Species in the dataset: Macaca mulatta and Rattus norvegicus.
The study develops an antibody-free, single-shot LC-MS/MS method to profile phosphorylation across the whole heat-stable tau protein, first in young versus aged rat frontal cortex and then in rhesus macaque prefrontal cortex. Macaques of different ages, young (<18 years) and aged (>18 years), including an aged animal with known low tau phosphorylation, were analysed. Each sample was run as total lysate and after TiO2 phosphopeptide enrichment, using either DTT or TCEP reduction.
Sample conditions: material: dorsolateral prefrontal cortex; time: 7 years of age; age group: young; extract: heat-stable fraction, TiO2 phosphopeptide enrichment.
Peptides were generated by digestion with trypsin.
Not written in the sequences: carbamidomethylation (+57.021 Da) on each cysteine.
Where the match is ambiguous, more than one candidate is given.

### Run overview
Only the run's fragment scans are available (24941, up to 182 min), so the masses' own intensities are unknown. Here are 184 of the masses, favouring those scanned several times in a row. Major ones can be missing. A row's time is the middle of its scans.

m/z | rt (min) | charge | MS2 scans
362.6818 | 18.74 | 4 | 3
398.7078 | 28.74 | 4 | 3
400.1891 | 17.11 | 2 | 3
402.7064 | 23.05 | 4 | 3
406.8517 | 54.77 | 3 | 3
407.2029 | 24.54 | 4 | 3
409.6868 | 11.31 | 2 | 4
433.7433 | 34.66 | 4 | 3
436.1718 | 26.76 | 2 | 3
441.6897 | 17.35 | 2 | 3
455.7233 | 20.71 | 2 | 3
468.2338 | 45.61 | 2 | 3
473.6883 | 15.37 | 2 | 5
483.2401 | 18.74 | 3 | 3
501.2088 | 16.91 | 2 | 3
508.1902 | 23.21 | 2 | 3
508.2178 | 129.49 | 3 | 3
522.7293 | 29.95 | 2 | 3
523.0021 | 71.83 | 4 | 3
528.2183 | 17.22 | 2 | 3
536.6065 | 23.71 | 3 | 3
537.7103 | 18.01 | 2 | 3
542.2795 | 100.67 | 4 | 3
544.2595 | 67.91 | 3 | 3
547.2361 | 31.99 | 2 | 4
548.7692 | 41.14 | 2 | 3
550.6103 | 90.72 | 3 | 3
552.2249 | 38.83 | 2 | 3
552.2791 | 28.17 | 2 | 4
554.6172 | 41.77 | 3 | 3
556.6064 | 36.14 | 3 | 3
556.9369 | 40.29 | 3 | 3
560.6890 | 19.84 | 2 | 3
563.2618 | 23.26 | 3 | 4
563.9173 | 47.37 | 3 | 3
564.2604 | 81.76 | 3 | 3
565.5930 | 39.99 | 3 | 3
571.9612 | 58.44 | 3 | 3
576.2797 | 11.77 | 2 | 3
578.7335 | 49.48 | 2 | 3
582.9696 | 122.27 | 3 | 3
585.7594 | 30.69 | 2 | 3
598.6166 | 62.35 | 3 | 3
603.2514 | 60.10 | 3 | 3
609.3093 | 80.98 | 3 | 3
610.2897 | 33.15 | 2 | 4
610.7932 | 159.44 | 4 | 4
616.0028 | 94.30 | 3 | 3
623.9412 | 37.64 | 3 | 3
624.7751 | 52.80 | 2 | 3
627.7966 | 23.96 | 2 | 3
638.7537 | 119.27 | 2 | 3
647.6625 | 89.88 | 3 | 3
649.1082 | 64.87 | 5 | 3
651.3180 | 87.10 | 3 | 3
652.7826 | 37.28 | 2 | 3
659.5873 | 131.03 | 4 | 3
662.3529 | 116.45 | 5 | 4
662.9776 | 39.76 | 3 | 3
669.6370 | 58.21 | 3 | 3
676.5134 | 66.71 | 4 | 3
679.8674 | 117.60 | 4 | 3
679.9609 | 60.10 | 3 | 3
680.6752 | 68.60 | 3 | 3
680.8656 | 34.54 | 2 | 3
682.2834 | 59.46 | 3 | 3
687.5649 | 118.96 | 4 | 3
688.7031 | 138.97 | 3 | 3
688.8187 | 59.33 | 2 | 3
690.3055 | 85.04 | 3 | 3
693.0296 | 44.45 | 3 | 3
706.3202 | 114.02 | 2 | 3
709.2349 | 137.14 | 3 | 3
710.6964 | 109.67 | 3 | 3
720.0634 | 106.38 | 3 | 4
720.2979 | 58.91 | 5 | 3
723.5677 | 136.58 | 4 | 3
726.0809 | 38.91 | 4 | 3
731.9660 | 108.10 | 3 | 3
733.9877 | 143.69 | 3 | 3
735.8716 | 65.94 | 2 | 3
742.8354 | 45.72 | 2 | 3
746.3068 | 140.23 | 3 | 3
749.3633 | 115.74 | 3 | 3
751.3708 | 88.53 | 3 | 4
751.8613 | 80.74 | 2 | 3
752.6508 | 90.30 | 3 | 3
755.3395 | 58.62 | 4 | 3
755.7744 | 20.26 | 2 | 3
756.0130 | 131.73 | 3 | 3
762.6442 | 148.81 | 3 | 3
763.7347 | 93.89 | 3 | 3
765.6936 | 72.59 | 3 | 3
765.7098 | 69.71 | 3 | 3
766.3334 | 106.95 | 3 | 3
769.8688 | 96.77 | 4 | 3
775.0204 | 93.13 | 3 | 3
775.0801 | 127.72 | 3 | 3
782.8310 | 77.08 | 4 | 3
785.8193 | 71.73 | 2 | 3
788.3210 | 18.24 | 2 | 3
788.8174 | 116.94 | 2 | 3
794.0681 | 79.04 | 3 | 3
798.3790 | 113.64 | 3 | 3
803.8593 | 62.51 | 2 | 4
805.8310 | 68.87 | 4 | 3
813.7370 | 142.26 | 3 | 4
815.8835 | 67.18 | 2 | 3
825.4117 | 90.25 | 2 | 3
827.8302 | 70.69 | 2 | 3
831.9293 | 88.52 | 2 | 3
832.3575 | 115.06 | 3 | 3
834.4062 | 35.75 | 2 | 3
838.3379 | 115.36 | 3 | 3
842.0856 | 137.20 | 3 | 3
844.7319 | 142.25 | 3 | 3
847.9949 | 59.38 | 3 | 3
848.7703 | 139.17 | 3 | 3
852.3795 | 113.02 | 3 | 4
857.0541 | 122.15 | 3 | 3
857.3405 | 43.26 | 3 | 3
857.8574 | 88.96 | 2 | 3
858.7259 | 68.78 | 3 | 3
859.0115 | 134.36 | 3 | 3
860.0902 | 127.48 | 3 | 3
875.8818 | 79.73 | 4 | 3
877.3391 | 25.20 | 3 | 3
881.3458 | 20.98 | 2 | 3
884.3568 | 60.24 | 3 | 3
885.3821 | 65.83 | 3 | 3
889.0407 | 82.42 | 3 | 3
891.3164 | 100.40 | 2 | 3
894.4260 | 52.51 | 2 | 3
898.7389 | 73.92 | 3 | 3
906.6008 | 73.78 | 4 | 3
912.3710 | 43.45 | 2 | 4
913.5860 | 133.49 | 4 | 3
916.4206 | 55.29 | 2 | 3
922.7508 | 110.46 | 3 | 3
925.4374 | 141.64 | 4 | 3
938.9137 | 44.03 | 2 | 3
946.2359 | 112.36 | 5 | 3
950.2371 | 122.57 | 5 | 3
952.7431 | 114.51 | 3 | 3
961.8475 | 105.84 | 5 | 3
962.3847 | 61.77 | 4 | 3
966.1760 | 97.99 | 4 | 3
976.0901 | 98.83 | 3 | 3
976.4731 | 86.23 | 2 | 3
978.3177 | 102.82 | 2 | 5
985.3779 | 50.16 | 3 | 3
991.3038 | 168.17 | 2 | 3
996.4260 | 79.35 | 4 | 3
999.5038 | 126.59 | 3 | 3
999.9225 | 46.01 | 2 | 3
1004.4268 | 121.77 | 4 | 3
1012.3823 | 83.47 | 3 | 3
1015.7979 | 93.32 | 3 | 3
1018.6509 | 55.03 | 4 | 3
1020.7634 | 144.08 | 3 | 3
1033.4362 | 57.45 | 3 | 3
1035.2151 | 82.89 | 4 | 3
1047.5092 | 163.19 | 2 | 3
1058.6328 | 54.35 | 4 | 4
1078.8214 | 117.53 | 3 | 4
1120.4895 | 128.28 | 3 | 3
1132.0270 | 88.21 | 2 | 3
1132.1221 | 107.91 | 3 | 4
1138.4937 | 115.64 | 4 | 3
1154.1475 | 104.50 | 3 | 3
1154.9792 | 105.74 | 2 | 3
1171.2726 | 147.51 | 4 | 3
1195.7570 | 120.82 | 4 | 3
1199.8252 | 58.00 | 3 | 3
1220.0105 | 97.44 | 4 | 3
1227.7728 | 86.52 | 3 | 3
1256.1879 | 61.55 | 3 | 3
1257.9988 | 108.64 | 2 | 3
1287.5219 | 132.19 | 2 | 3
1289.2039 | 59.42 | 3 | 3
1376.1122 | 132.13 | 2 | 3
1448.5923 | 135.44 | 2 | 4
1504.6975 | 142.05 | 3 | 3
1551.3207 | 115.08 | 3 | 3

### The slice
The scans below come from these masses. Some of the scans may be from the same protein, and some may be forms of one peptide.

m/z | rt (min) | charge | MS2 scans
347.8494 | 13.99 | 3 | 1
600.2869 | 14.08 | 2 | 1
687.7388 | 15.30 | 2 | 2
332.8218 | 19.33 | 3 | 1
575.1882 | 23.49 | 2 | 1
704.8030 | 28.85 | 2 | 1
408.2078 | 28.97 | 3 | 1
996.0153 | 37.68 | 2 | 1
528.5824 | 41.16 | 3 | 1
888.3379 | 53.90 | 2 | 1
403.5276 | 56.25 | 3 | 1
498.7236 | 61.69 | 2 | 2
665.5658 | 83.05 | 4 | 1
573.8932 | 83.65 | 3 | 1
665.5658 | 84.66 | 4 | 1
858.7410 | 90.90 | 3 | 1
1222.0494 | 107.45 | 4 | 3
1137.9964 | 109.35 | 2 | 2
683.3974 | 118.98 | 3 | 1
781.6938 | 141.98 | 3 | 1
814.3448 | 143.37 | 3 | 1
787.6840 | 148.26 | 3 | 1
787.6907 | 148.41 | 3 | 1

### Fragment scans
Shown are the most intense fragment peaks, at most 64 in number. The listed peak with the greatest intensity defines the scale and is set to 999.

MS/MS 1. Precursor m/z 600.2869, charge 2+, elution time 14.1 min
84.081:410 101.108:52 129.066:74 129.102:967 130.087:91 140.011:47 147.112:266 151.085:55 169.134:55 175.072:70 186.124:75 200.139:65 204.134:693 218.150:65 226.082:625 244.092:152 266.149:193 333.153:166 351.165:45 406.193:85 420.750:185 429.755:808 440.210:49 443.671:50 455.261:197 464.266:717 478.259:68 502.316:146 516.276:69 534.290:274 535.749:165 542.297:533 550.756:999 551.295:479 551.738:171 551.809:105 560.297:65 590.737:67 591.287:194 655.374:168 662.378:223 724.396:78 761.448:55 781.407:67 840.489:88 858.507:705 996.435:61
Call: SSS[Phospho]PVKKSDGK
Posterior probability: 0.99
What each peak is: 84.081 -> imm K-NH3, 101.108 -> imm K, 129.102 -> y1-H2O, 130.087 -> y1-NH3, 147.112 -> y1, 175.072 -> b2, 186.124 -> y2-H2O, 204.134 -> y2, 244.092 -> b3-H3PO4, 406.193 -> y4, 420.750 -> y8-H2O 2+, 429.755 -> y8 2+, 440.210 -> b5-H3PO4, 464.266 -> y9-H3PO4 2+, 516.276 -> y5-H2O, 534.290 -> y5, 551.295 -> precursor-H3PO4 2+, 591.287 -> precursor-H2O 2+, 655.374 -> internal PVKKSD, 662.378 -> y6, 761.448 -> y7, 840.489 -> y8-H2O, 858.507 -> y8, 996.435 -> b9

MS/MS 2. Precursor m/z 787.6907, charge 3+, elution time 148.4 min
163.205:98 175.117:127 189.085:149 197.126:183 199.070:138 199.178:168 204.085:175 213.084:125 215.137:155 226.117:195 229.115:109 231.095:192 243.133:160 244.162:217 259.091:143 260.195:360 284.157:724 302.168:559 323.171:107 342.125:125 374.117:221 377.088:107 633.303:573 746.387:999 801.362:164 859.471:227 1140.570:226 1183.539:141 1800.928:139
Call: TSLITEEEDS[Phospho]TSEILDEELK
Posterior probability: 0.35
Next best: TSLITEEEDSTS[Phospho]EILDEELK, 0.30; TSLITEEEDST[Phospho]SEILDEELK, 0.20
What each peak is for the leading candidate: 189.085 -> b2, 197.126 -> internal IT-H2O, 213.084 -> internal TE-H2O, 215.137 -> internal IT, 229.115 -> internal LD, 231.095 -> internal TE, 243.133 -> internal EI, 259.091 -> internal EE, 260.195 -> y2, 284.157 -> b3-H2O, 302.168 -> b3, 374.117 -> internal EED, 633.303 -> y5, 746.387 -> y6, 859.471 -> y7

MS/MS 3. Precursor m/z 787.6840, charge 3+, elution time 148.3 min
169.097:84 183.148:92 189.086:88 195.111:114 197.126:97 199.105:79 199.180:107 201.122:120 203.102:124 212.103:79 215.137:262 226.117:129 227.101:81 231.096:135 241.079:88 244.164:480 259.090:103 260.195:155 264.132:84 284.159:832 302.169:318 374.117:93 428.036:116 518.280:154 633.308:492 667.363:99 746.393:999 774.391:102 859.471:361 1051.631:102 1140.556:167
Call: TSLITEEEDS[Phospho]TSEILDEELK
Posterior probability: 0.40
Next best: TSLITEEEDST[Phospho]SEILDEELK, 0.25; TSLITEEEDSTS[Phospho]EILDEELK, 0.20
What each peak is for the leading candidate: 189.086 -> b2, 197.126 -> internal IT-H2O, 201.122 -> internal SL, 203.102 -> internal TE-CO, 215.137 -> internal IT, 231.096 -> internal TE, 241.079 -> internal EE-H2O, 259.090 -> internal EE, 260.195 -> y2, 284.159 -> b3-H2O, 302.169 -> b3, 374.117 -> internal EED, 518.280 -> y4, 633.308 -> y5, 746.393 -> y6, 774.391 -> b7, 859.471 -> y7

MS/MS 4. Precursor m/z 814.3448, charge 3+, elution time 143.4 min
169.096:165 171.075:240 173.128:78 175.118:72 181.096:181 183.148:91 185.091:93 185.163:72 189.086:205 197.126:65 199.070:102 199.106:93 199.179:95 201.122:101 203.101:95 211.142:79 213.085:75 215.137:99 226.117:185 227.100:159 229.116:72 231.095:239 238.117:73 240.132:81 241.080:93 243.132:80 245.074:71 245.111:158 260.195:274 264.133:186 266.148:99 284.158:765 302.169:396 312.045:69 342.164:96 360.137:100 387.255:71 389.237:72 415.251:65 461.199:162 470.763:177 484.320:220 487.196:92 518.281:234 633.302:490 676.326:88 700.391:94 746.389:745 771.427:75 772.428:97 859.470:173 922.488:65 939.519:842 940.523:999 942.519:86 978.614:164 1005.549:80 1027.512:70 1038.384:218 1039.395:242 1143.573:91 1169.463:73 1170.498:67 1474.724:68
Call: TSLITEEEDS[Phospho]TS[Phospho]EILDEELK
Posterior probability: 0.35
Next best: TSLITEEEDS[Phospho]T[Phospho]SEILDEELK, 0.30; TSLITEEEDST[Phospho]S[Phospho]EILDEELK, 0.20
What each peak is for the leading candidate: 171.075 -> b2-H2O, 189.086 -> b2, 260.195 -> y2, 284.158 -> b3-H2O, 302.169 -> b3, 360.137 -> internal TEE, 387.255 -> a4, 389.237 -> y3, 415.251 -> b4, 487.196 -> internal LDEE, 518.281 -> y4, 633.302 -> y5, 746.389 -> y6, 859.470 -> y7

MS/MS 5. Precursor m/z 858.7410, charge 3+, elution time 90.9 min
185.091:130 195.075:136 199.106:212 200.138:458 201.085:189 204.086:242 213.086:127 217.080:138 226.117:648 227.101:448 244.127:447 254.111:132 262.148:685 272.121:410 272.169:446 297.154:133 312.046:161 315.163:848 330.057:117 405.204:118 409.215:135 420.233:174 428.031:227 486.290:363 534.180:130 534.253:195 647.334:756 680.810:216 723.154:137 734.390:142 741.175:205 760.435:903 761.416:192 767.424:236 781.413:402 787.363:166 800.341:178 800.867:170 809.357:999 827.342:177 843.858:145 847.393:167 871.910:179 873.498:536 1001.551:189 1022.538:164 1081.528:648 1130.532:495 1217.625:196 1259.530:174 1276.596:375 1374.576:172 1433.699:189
Call: AKDPPRS[Phospho]PPDSESEQLLLETER
Posterior probability: 0.98
What each peak is: 200.138 -> b2, 297.154 -> b3-H2O, 315.163 -> b3, 405.204 -> y3, 534.253 -> y4, 647.334 -> y5, 734.390 -> b7-H3PO4, 871.910 -> y15 2+, 873.498 -> y7, 1001.551 -> y8, 1081.528 -> y19-H3PO4 2+, 1130.532 -> y19 2+, 1217.625 -> y10, 1433.699 -> y12

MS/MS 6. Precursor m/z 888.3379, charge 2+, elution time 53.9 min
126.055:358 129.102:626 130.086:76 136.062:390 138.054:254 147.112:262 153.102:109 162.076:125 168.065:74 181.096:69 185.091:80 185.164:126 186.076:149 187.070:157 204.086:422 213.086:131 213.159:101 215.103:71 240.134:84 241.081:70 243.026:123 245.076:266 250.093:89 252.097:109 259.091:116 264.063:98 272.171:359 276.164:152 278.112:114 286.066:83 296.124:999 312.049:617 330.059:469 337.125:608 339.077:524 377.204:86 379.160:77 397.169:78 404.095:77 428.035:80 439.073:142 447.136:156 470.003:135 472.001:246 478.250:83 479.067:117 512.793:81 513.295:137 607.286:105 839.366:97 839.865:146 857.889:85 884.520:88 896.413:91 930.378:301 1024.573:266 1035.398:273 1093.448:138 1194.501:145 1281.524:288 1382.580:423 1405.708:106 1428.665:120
Call: T[Phospho]PDTSTYCYETTEK
Posterior probability: 0.99
What each peak is: 129.102 -> y1-H2O, 130.086 -> y1-NH3, 147.112 -> y1, 181.096 -> b2-H3PO4, 296.124 -> b3-H3PO4, 377.204 -> y3, 397.169 -> b4-H3PO4, 478.250 -> y4, 607.286 -> y5, 839.366 -> precursor-H3PO4 2+, 839.865 -> precursor-H3PO4 2+ isotope, 930.378 -> y7, 1093.448 -> y8, 1194.501 -> y9, 1281.524 -> y10, 1382.580 -> y11

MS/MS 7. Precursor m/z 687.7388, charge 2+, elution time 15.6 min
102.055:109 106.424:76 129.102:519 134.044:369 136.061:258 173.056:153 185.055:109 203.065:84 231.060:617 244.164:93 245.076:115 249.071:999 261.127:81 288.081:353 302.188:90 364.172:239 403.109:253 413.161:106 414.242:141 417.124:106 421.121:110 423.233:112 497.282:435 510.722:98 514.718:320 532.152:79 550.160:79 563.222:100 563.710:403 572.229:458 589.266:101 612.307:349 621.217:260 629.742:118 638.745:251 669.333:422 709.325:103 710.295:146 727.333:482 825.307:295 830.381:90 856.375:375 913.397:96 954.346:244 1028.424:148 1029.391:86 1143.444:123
Call: KRET[Phospho]DDEGDDD
Posterior probability: 0.99
What each peak is: 102.055 -> imm E, 134.044 -> y1, 173.056 -> internal GD, 231.060 -> y2-H2O, 245.076 -> internal DE, 249.071 -> y2, 288.081 -> internal GDD, 364.172 -> b6-H3PO4 2+, 403.109 -> y4-H2O, 413.161 -> b6 2+, 414.242 -> b3, 417.124 -> internal DDEG, 421.121 -> y4, 497.282 -> b4-H3PO4, 514.718 -> b9-H3PO4 2+, 532.152 -> y5-H2O, 550.160 -> y5, 563.710 -> b9 2+, 572.229 -> b10-H3PO4 2+, 612.307 -> b5-H3PO4, 621.217 -> b10 2+, 638.745 -> precursor-H3PO4 2+, 710.295 -> b5, 727.333 -> b6-H3PO4, 825.307 -> b6, 856.375 -> b7-H3PO4, 913.397 -> b8-H3PO4, 954.346 -> b7, 1028.424 -> b9-H3PO4, 1143.444 -> b10-H3PO4

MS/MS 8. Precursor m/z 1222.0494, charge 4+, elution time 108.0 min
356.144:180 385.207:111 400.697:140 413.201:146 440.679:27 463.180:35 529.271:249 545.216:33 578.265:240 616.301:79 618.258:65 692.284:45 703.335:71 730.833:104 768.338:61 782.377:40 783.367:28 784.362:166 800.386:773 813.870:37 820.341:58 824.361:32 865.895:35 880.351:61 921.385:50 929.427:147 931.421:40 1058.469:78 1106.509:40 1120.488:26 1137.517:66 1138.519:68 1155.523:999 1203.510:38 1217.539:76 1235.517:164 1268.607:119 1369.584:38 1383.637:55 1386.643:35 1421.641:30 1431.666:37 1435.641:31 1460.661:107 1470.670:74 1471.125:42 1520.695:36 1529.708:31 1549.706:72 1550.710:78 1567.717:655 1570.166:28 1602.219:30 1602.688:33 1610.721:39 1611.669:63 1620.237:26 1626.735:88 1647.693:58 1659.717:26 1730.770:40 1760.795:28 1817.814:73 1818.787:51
Call: none found

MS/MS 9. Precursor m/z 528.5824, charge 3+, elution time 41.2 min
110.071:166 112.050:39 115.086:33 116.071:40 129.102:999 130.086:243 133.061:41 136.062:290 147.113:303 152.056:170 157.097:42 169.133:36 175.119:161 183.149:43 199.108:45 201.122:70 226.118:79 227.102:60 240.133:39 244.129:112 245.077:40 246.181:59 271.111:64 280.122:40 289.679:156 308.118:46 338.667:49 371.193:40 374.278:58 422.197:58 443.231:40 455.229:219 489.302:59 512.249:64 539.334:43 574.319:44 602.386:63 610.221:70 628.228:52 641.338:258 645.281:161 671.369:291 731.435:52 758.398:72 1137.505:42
Call: KSS[Phospho]TGSPTSPLNAEK
Posterior probability: 0.30
Next best: KSSTGS[Phospho]PTSPLNAEK, 0.25; KSST[Phospho]GSPTSPLNAEK, 0.15; KS[Phospho]STGSPTSPLNAEK, 0.10
What each peak is for the leading candidate: 129.102 -> y1-H2O, 130.086 -> y1-NH3, 147.113 -> y1, 199.108 -> b2-NH3, 371.193 -> y7-NH3 2+, 443.231 -> b5-H3PO4, 574.319 -> y5, 610.221 -> b6-H2O, 628.228 -> b6, 671.369 -> y6, 758.398 -> y7

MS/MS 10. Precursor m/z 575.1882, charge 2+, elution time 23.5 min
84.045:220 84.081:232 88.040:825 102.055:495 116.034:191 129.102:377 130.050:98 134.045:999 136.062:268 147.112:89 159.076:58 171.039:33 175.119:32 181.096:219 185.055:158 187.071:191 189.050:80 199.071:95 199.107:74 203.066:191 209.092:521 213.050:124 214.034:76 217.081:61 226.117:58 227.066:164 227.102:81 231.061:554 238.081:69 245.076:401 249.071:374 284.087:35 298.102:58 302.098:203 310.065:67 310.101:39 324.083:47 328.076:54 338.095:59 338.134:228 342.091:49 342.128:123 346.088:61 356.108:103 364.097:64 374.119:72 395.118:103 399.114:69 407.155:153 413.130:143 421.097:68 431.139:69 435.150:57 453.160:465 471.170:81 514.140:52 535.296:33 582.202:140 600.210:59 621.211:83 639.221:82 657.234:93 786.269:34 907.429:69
Call: EPEDEGEDDD
Posterior probability: 0.99
What each peak is: 84.045 -> imm E-H2O, 88.040 -> imm D, 102.055 -> a1, 116.034 -> y1-H2O, 134.045 -> y1, 159.076 -> internal EG-CO, 187.071 -> internal EG, 199.107 -> a2, 209.092 -> b2-H2O, 217.081 -> internal ED-CO, 227.066 -> internal ED-H2O, 227.102 -> b2, 231.061 -> y2-H2O, 245.076 -> internal ED, 249.071 -> y2, 284.087 -> internal DEG-H2O, 302.098 -> internal DEG, 338.134 -> b3-H2O, 342.128 -> internal PED, 346.088 -> y3-H2O, 356.108 -> internal EDE-H2O, 364.097 -> y3, 374.119 -> internal EDE, 431.139 -> internal EDEG, 453.160 -> b4-H2O, 471.170 -> b4, 582.202 -> b5-H2O, 600.210 -> b5, 639.221 -> b6-H2O, 657.234 -> b6, 786.269 -> b7

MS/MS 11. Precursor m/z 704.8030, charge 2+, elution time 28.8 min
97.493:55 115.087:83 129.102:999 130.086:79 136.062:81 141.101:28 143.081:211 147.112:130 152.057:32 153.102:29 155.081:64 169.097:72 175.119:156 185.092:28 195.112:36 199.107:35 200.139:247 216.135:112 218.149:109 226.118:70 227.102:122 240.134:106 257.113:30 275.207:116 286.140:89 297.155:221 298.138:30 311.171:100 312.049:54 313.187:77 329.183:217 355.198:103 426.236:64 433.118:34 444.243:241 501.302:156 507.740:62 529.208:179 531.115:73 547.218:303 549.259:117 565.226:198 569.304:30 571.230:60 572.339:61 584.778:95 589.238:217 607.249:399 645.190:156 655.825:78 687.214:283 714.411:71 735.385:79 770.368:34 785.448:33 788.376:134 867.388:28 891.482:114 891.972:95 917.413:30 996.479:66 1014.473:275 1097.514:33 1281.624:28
Call: unknown

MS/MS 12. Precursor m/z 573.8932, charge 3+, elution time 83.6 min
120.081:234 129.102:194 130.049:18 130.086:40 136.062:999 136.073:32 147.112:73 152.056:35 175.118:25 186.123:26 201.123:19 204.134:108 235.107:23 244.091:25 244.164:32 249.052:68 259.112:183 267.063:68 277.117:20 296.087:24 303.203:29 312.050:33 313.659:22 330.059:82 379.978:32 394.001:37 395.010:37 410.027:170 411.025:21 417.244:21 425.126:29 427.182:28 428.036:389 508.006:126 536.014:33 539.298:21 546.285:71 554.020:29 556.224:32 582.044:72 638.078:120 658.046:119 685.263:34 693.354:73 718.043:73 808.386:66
Call: IES[Phospho]DEEEDFENVGK
Posterior probability: 0.99
What each peak is: 120.081 -> imm F, 129.102 -> y1-H2O, 130.086 -> y1-NH3, 147.112 -> y1, 186.123 -> y2-H2O, 204.134 -> y2, 303.203 -> y3, 417.244 -> y4, 427.182 -> b4-H3PO4, 546.285 -> y5, 556.224 -> b5-H3PO4, 685.263 -> b6-H3PO4, 693.354 -> y6, 808.386 -> y7

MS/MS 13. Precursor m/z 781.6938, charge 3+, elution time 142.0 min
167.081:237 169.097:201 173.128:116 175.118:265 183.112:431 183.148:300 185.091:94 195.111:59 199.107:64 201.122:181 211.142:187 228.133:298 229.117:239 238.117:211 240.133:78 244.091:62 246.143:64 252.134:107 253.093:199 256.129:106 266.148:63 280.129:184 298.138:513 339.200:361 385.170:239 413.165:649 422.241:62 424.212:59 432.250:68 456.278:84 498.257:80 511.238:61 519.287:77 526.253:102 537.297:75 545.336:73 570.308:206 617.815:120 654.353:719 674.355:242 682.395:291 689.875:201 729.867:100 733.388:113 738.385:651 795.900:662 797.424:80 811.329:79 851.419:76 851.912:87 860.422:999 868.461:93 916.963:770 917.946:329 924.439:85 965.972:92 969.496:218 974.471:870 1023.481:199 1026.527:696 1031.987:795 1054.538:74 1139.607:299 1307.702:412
Call: S[Phospho]IDDLEDQLYQQLEQNRR
Posterior probability: 0.99
What each peak is: 175.118 -> y1, 183.112 -> b2-H3PO4, 201.122 -> internal ID-CO, 229.117 -> internal ID, 244.091 -> internal DQ, 253.093 -> a2, 298.138 -> b3-H3PO4, 413.165 -> b4-H3PO4, 526.253 -> b5-H3PO4, 617.815 -> y9 2+, 674.355 -> y10 2+, 729.867 -> y11-NH3 2+, 738.385 -> y11 2+, 795.900 -> y12 2+, 851.419 -> y13-H2O 2+, 851.912 -> y13-NH3 2+, 860.422 -> y13 2+, 916.963 -> y14 2+, 974.471 -> y15 2+, 1023.481 -> y16-NH3 2+, 1031.987 -> y16 2+, 1054.538 -> y8-NH3

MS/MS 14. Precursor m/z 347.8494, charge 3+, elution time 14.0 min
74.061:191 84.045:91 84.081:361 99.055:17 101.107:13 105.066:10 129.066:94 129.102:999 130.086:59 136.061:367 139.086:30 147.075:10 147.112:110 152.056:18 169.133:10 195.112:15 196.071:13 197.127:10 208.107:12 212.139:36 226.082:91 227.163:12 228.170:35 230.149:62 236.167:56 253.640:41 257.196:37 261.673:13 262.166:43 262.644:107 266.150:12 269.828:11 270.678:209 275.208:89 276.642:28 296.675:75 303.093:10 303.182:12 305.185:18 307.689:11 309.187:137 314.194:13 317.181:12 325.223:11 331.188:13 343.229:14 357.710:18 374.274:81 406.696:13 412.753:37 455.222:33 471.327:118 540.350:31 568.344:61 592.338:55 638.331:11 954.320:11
Call: TKSSS[Phospho]PVKK
Posterior probability: 0.99
What each peak is: 74.061 -> y1 2+, 84.081 -> imm K-NH3, 101.107 -> imm K, 129.102 -> y1-H2O, 130.086 -> y1-NH3, 147.112 -> y1, 212.139 -> b2-H2O, 230.149 -> b2, 236.167 -> y4 2+, 257.196 -> y2-H2O, 270.678 -> y5-H3PO4 2+, 275.208 -> y2, 314.194 -> y6-H3PO4 2+, 317.181 -> b3, 325.223 -> internal PVK, 357.710 -> y7-H3PO4 2+, 374.274 -> y3, 406.696 -> y7 2+, 471.327 -> y4, 540.350 -> y5-H3PO4, 638.331 -> y5

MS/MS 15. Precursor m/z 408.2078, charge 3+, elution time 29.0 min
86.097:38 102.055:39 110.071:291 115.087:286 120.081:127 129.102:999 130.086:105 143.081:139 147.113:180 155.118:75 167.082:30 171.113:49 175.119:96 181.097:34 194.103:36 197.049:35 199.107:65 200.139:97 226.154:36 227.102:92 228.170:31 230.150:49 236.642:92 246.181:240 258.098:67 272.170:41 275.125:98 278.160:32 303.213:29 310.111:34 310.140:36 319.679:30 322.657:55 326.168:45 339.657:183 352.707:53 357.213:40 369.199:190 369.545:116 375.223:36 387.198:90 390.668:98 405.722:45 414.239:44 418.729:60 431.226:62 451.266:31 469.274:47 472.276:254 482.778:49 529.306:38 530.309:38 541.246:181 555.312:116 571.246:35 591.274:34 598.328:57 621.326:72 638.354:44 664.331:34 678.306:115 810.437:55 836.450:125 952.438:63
Call: AAKPTTT[Phospho]PEVK
Posterior probability: 0.98
What each peak is: 102.055 -> imm E, 115.087 -> a2, 129.102 -> y1-H2O, 130.086 -> y1-NH3, 143.081 -> b2, 147.113 -> y1, 228.170 -> y2-H2O, 236.642 -> y4 2+, 246.181 -> y2, 278.160 -> y5-H3PO4 2+, 326.168 -> internal PEV, 357.213 -> y3-H2O, 375.223 -> y3, 451.266 -> b5-H2O, 469.274 -> b5, 472.276 -> y4, 555.312 -> y5-H3PO4, 952.438 -> y8

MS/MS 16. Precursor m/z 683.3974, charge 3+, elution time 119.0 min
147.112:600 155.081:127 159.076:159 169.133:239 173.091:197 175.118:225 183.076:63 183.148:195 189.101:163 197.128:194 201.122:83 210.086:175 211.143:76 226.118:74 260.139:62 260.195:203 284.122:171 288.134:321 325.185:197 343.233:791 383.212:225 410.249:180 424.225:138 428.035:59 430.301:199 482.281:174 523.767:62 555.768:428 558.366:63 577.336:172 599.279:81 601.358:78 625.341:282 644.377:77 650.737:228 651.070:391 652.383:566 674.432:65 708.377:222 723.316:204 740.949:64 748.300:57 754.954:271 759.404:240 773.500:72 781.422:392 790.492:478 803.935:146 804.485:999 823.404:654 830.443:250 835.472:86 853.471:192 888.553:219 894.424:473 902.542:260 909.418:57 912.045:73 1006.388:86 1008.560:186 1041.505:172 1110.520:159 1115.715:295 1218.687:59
Call: RALS[Phospho]SAGPIPIRPPIVPVK
Posterior probability: 0.55
Next best: RALSS[Phospho]AGPIPIRPPIVPVK, 0.35
What each peak is for the leading candidate: 147.112 -> y1, 226.118 -> internal AGP, 343.233 -> y3, 410.249 -> b4-H3PO4, 558.366 -> y10 2+, 601.358 -> b12-H3PO4 2+, 625.341 -> b7-H3PO4, 650.737 -> precursor-H3PO4 3+, 651.070 -> precursor-H3PO4 3+ isotope, 674.432 -> internal PIPIRP, 723.316 -> b7, 754.954 -> b15-H3PO4 2+, 803.935 -> b15 2+, 804.485 -> b16-H3PO4 2+, 835.472 -> b9-H3PO4, 853.471 -> b16 2+, 888.553 -> y8-NH3, 902.542 -> b18-H3PO4 2+, 1115.715 -> y10

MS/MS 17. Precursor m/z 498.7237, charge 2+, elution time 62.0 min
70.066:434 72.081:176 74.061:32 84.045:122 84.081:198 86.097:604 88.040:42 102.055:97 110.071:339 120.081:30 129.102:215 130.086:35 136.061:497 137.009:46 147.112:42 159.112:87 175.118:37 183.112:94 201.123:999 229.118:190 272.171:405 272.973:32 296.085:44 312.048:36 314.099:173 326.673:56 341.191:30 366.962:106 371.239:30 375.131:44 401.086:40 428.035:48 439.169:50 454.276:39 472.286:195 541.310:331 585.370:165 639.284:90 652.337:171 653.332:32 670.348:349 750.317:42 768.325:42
Call: DLESLS[Phospho]PR
Posterior probability: 0.80
Next best: DLES[Phospho]LSPR, 0.15
What each peak is for the leading candidate: 70.066 -> imm P, 84.045 -> imm E-H2O, 86.097 -> imm L/I, 88.040 -> a1, 102.055 -> imm E, 175.118 -> y1, 201.123 -> a2, 229.118 -> b2, 272.171 -> y2, 341.191 -> y3-H3PO4, 439.169 -> y3, 454.276 -> y4-H3PO4, 541.310 -> y5-H3PO4, 639.284 -> y5, 670.348 -> y6-H3PO4, 750.317 -> y6-H2O, 768.325 -> y6

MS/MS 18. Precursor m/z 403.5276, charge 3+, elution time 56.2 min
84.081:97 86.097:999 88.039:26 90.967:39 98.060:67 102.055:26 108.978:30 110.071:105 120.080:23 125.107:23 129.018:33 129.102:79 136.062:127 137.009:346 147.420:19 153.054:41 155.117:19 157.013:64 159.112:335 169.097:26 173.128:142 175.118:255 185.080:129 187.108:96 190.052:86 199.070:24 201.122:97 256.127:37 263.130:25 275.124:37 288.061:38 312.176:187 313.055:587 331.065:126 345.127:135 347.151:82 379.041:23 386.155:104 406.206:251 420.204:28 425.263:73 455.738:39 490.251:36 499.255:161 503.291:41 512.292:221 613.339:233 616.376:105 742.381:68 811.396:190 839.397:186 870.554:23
Call: LSVS[Phospho]ETSLHR
Posterior probability: 0.99
What each peak is: 86.097 -> imm L/I, 102.055 -> imm E, 110.071 -> imm H, 159.112 -> internal SV-CO, 169.097 -> internal SV-H2O, 173.128 -> a2, 175.118 -> y1, 187.108 -> internal SV, 201.122 -> b2, 312.176 -> y2, 406.206 -> y7-H3PO4 2+, 425.263 -> y3, 455.738 -> y8-H3PO4 2+, 499.255 -> y9-H3PO4 2+, 512.292 -> y4, 613.339 -> y5, 742.381 -> y6, 811.396 -> y7-H3PO4

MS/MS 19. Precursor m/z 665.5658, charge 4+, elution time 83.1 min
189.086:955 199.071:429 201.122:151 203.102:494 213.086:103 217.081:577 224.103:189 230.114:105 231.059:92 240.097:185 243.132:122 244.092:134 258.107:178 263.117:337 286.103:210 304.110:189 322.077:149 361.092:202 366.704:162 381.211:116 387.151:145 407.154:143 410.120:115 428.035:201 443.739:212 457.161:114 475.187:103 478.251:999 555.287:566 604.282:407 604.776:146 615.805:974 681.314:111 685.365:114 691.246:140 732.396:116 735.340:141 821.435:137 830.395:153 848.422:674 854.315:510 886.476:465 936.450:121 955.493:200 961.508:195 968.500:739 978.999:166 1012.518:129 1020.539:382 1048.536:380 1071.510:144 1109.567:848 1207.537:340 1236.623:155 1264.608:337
Call: TSSESIYSRPGSSIPGS[Phospho]PGHTIYAK
Posterior probability: 0.90
What each peak is: 189.086 -> b2, 201.122 -> y2-NH3, 258.107 -> b3-H2O, 286.103 -> internal SSE-H2O, 304.110 -> internal SSE, 322.077 -> internal PGS[Phospho], 366.704 -> y6 2+, 381.211 -> y3, 387.151 -> b4-H2O, 443.739 -> y8 2+, 478.251 -> y9-H3PO4 2+, 555.287 -> y11-H3PO4 2+, 604.282 -> y11 2+, 732.396 -> y6, 886.476 -> y8, 955.493 -> y9-H3PO4, 978.999 -> y19-H3PO4 2+, 1012.518 -> y10-H3PO4, 1109.567 -> y11-H3PO4, 1207.537 -> y11

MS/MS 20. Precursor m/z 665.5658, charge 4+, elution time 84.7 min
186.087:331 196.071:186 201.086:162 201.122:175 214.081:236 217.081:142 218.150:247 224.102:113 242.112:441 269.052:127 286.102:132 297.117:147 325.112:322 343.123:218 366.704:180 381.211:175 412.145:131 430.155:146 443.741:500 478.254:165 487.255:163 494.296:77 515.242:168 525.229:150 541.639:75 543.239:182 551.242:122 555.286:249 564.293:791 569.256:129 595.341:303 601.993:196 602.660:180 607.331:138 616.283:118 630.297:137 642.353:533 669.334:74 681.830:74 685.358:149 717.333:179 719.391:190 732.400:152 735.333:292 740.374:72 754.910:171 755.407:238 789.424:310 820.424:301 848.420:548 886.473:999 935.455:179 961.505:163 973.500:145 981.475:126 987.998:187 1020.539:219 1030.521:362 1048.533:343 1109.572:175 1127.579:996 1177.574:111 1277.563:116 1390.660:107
Same precursor as scan 19, but 2 min later. A modification may sit on another residue here, which would move the fragments between the two sites. The peaks in common include scan 19's y3, y6, y6 2+, y8 and y8 2+.
Call: TS[Phospho]SESIYSRPGSSIPGSPGHTIYAK
Posterior probability: 0.55
Next best: TSS[Phospho]ESIYSRPGSSIPGSPGHTIYAK, 0.15; TSSES[Phospho]IYSRPGSSIPGSPGHTIYAK, 0.15; T[Phospho]SSESIYSRPGSSIPGSPGHTIYAK, 0.10
What each peak is for the leading candidate: 201.122 -> y2-NH3, 217.081 -> internal SE, 218.150 -> y2, 224.102 -> internal PGS-H2O, 242.112 -> internal PGS, 269.052 -> b2, 366.704 -> y6 2+, 381.211 -> y3, 443.741 -> y8 2+, 478.254 -> y9-H2O 2+, 487.255 -> y9 2+, 494.296 -> y4, 555.286 -> y11-H2O 2+, 564.293 -> y11 2+, 595.341 -> y5, 669.334 -> internal PGHTIY, 732.400 -> y6, 789.424 -> y7, 886.473 -> y8, 973.500 -> y9, 987.998 -> y19 2+, 1030.521 -> y10, 1109.572 -> y11-H2O, 1127.579 -> y11

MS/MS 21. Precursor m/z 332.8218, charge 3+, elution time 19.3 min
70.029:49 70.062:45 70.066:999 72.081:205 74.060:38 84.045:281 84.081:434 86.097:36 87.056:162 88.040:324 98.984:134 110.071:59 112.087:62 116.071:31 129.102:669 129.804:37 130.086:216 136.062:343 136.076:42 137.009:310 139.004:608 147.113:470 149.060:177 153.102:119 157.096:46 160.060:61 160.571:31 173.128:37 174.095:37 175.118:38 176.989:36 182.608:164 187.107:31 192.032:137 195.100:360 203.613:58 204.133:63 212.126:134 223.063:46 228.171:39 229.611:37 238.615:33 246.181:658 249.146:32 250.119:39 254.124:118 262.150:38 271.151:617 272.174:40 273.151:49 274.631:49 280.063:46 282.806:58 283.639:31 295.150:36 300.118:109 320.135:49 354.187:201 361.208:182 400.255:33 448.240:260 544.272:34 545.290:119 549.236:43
Call: NRT[Phospho]PSDVK
Posterior probability: 0.99
What each peak is: 70.066 -> imm P, 72.081 -> imm V, 74.060 -> y1 2+, 84.081 -> imm K-NH3, 87.056 -> a1, 88.040 -> imm D, 112.087 -> imm R-NH3, 129.102 -> y1-H2O, 130.086 -> y1-NH3, 147.113 -> y1, 228.171 -> y2-H2O, 246.181 -> y2, 254.124 -> b2-NH3, 271.151 -> b2, 273.151 -> y5 2+, 300.118 -> internal PSD, 354.187 -> b3-H3PO4, 361.208 -> y3, 448.240 -> y4, 545.290 -> y5

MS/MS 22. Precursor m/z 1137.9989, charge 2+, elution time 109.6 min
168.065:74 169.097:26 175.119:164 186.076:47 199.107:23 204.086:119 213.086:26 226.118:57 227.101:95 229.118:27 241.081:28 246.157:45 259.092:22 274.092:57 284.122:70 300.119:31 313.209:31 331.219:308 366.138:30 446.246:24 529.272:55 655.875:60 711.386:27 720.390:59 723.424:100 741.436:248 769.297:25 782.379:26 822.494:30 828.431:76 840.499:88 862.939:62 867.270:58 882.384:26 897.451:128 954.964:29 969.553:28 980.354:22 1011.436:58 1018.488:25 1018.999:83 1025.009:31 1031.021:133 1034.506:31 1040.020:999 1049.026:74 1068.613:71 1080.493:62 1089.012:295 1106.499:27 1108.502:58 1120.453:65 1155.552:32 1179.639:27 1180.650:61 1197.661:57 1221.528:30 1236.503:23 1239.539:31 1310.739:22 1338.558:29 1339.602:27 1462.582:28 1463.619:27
Call: AVDS[Phospho]S[Phospho]SEEIEVEVPVVDRR
Posterior probability: 0.95
Next best: AVDS[Phospho]SS[Phospho]EEIEVEVPVVDRR, 0.05
What each peak is for the leading candidate: 175.119 -> y1, 313.209 -> y2-H2O, 331.219 -> y2, 446.246 -> y3, 655.875 -> y11 2+, 711.386 -> y12-H2O 2+, 720.390 -> y12 2+, 723.424 -> y6-H2O, 741.436 -> y6, 822.494 -> y7-H2O, 828.431 -> y14 2+, 840.499 -> y7, 862.939 -> y15-H3PO4 2+, 867.270 -> b8-H3PO4, 969.553 -> y8, 980.354 -> b9-H3PO4, 1068.613 -> y9, 1089.012 -> precursor-H3PO4 2+, 1179.639 -> y10-H2O, 1197.661 -> y10, 1310.739 -> y11

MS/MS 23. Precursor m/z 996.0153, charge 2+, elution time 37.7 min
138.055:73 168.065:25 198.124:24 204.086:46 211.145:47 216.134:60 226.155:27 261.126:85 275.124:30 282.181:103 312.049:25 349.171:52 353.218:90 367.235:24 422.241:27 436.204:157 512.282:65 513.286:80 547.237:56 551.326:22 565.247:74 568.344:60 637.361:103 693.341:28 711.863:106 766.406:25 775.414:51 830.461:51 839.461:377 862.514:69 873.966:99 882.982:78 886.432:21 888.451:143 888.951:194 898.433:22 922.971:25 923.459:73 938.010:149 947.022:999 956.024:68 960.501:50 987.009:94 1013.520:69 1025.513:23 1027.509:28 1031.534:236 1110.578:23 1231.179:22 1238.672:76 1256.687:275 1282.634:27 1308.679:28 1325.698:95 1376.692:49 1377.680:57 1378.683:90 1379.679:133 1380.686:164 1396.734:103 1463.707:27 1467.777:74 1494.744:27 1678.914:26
Call: SKPLAAS[Phospho]PKPAGLKESSDK
Posterior probability: 0.99
What each peak is: 198.124 -> b2-H2O, 211.145 -> internal PL, 216.134 -> b2, 226.155 -> internal KP, 282.181 -> internal PLA, 349.171 -> y3, 353.218 -> internal PLAA, 436.204 -> y4, 547.237 -> y5-H2O, 551.326 -> b6-NH3, 565.247 -> y5, 568.344 -> b6, 637.361 -> b7-H3PO4, 693.341 -> y6, 839.461 -> y17-H3PO4 2+, 862.514 -> b9-H3PO4, 873.966 -> b18-H3PO4 2+, 888.451 -> y17 2+, 888.951 -> y17 2+ isotope, 922.971 -> b18 2+, 947.022 -> precursor-H3PO4 2+, 960.501 -> b9, 987.009 -> precursor-H2O 2+, 1013.520 -> y10-H2O, 1031.534 -> y10, 1110.578 -> b11-H2O, 1238.672 -> y12-H2O, 1256.687 -> y12, 1325.698 -> y13-H3PO4, 1396.734 -> y14-H3PO4, 1467.777 -> y15-H3PO4

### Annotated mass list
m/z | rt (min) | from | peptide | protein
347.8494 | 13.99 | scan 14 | TKSSS[Phospho]PVKK | Microtubule-associated protein 1B (G7MU92)
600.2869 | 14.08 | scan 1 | SSS[Phospho]PVKKSDGK | Microtubule-associated protein 1B (G7MU92)
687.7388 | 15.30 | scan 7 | KRET[Phospho]DDEGDDD | a variant or close relative of Acidic leucine-rich nuclear phosphoprotein 32 family member (A0A8J8XQX6)
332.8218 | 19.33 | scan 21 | NRT[Phospho]PSDVK | Acidic leucine-rich nuclear phosphoprotein 32 family member (A0A8J8XQX6)
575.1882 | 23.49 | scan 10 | EPEDEGEDDD | Acidic leucine-rich nuclear phosphoprotein 32 family member (A0A8J8XQX6)
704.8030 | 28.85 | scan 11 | unknown | -
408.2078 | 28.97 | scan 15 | AAKPTTT[Phospho]PEVK | Microtubule-associated protein 1B (G7MU92)
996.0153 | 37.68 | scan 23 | SKPLAAS[Phospho]PKPAGLKESSDK | Microtubule-associated protein 1B (G7MU92)
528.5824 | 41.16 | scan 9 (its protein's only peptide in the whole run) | KSS[Phospho]TGSPTSPLNAEK (only a guess) | MYLK, if the peptide is right (rests on one peptide)
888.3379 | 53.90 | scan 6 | T[Phospho]PDTSTYCYETTEK | Microtubule-associated protein 1B (G7MU92)
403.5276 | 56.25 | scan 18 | LSVS[Phospho]ETSLHR | EEA1
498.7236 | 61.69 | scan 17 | DLESLS[Phospho]PR (site uncertain) | Fam131b
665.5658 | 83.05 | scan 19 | TSSESIYSRPGSSIPGS[Phospho]PGHTIYAK | ABLIM1
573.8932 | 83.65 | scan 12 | IES[Phospho]DEEEDFENVGK | Rsf1
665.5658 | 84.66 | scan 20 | TS[Phospho]SESIYSRPGSSIPGSPGHTIYAK (site uncertain) | ABLIM1
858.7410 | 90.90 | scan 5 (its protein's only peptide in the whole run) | AKDPPRS[Phospho]PPDSESEQLLLETER | PLEKHO1 (rests on one peptide)
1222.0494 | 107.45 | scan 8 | unknown | -
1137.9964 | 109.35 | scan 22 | AVDS[Phospho]S[Phospho]SEEIEVEVPVVDRR (site uncertain) | FAM169A
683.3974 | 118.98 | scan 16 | RALS[Phospho]SAGPIPIRPPIVPVK (site uncertain) | MTSS2
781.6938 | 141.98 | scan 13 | S[Phospho]IDDLEDQLYQQLEQNRR | TPM1
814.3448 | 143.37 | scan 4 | TSLITEEEDS[Phospho]TS[Phospho]EILDEELK (site uncertain) | FAM169A
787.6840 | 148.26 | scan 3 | TSLITEEEDS[Phospho]TSEILDEELK (site uncertain) | FAM169A
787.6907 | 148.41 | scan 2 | TSLITEEEDS[Phospho]TSEILDEELK (site uncertain) | FAM169A

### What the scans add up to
- Scans 1, 6, 14, 15 and 23: 5 peptides of Microtubule-associated protein 1B (EGK_16567, G7MU92). These scans cover residues 2034-2047, 2252-2283 and 2299-2309 of its 2468 residues.
- Scans 2, 3, 4 and 22: 2 peptides of Family with sequence similarity 169 member A (FAM169A, G7MUR4). These scans cover residues 438-457 and 632-650 of its 670 residues.
- Scans 7, 10 and 21: 3 peptides of Acidic leucine-rich nuclear phosphoprotein 32 family member (EGK_17631, A0A8J8XQX6) or of its close relatives.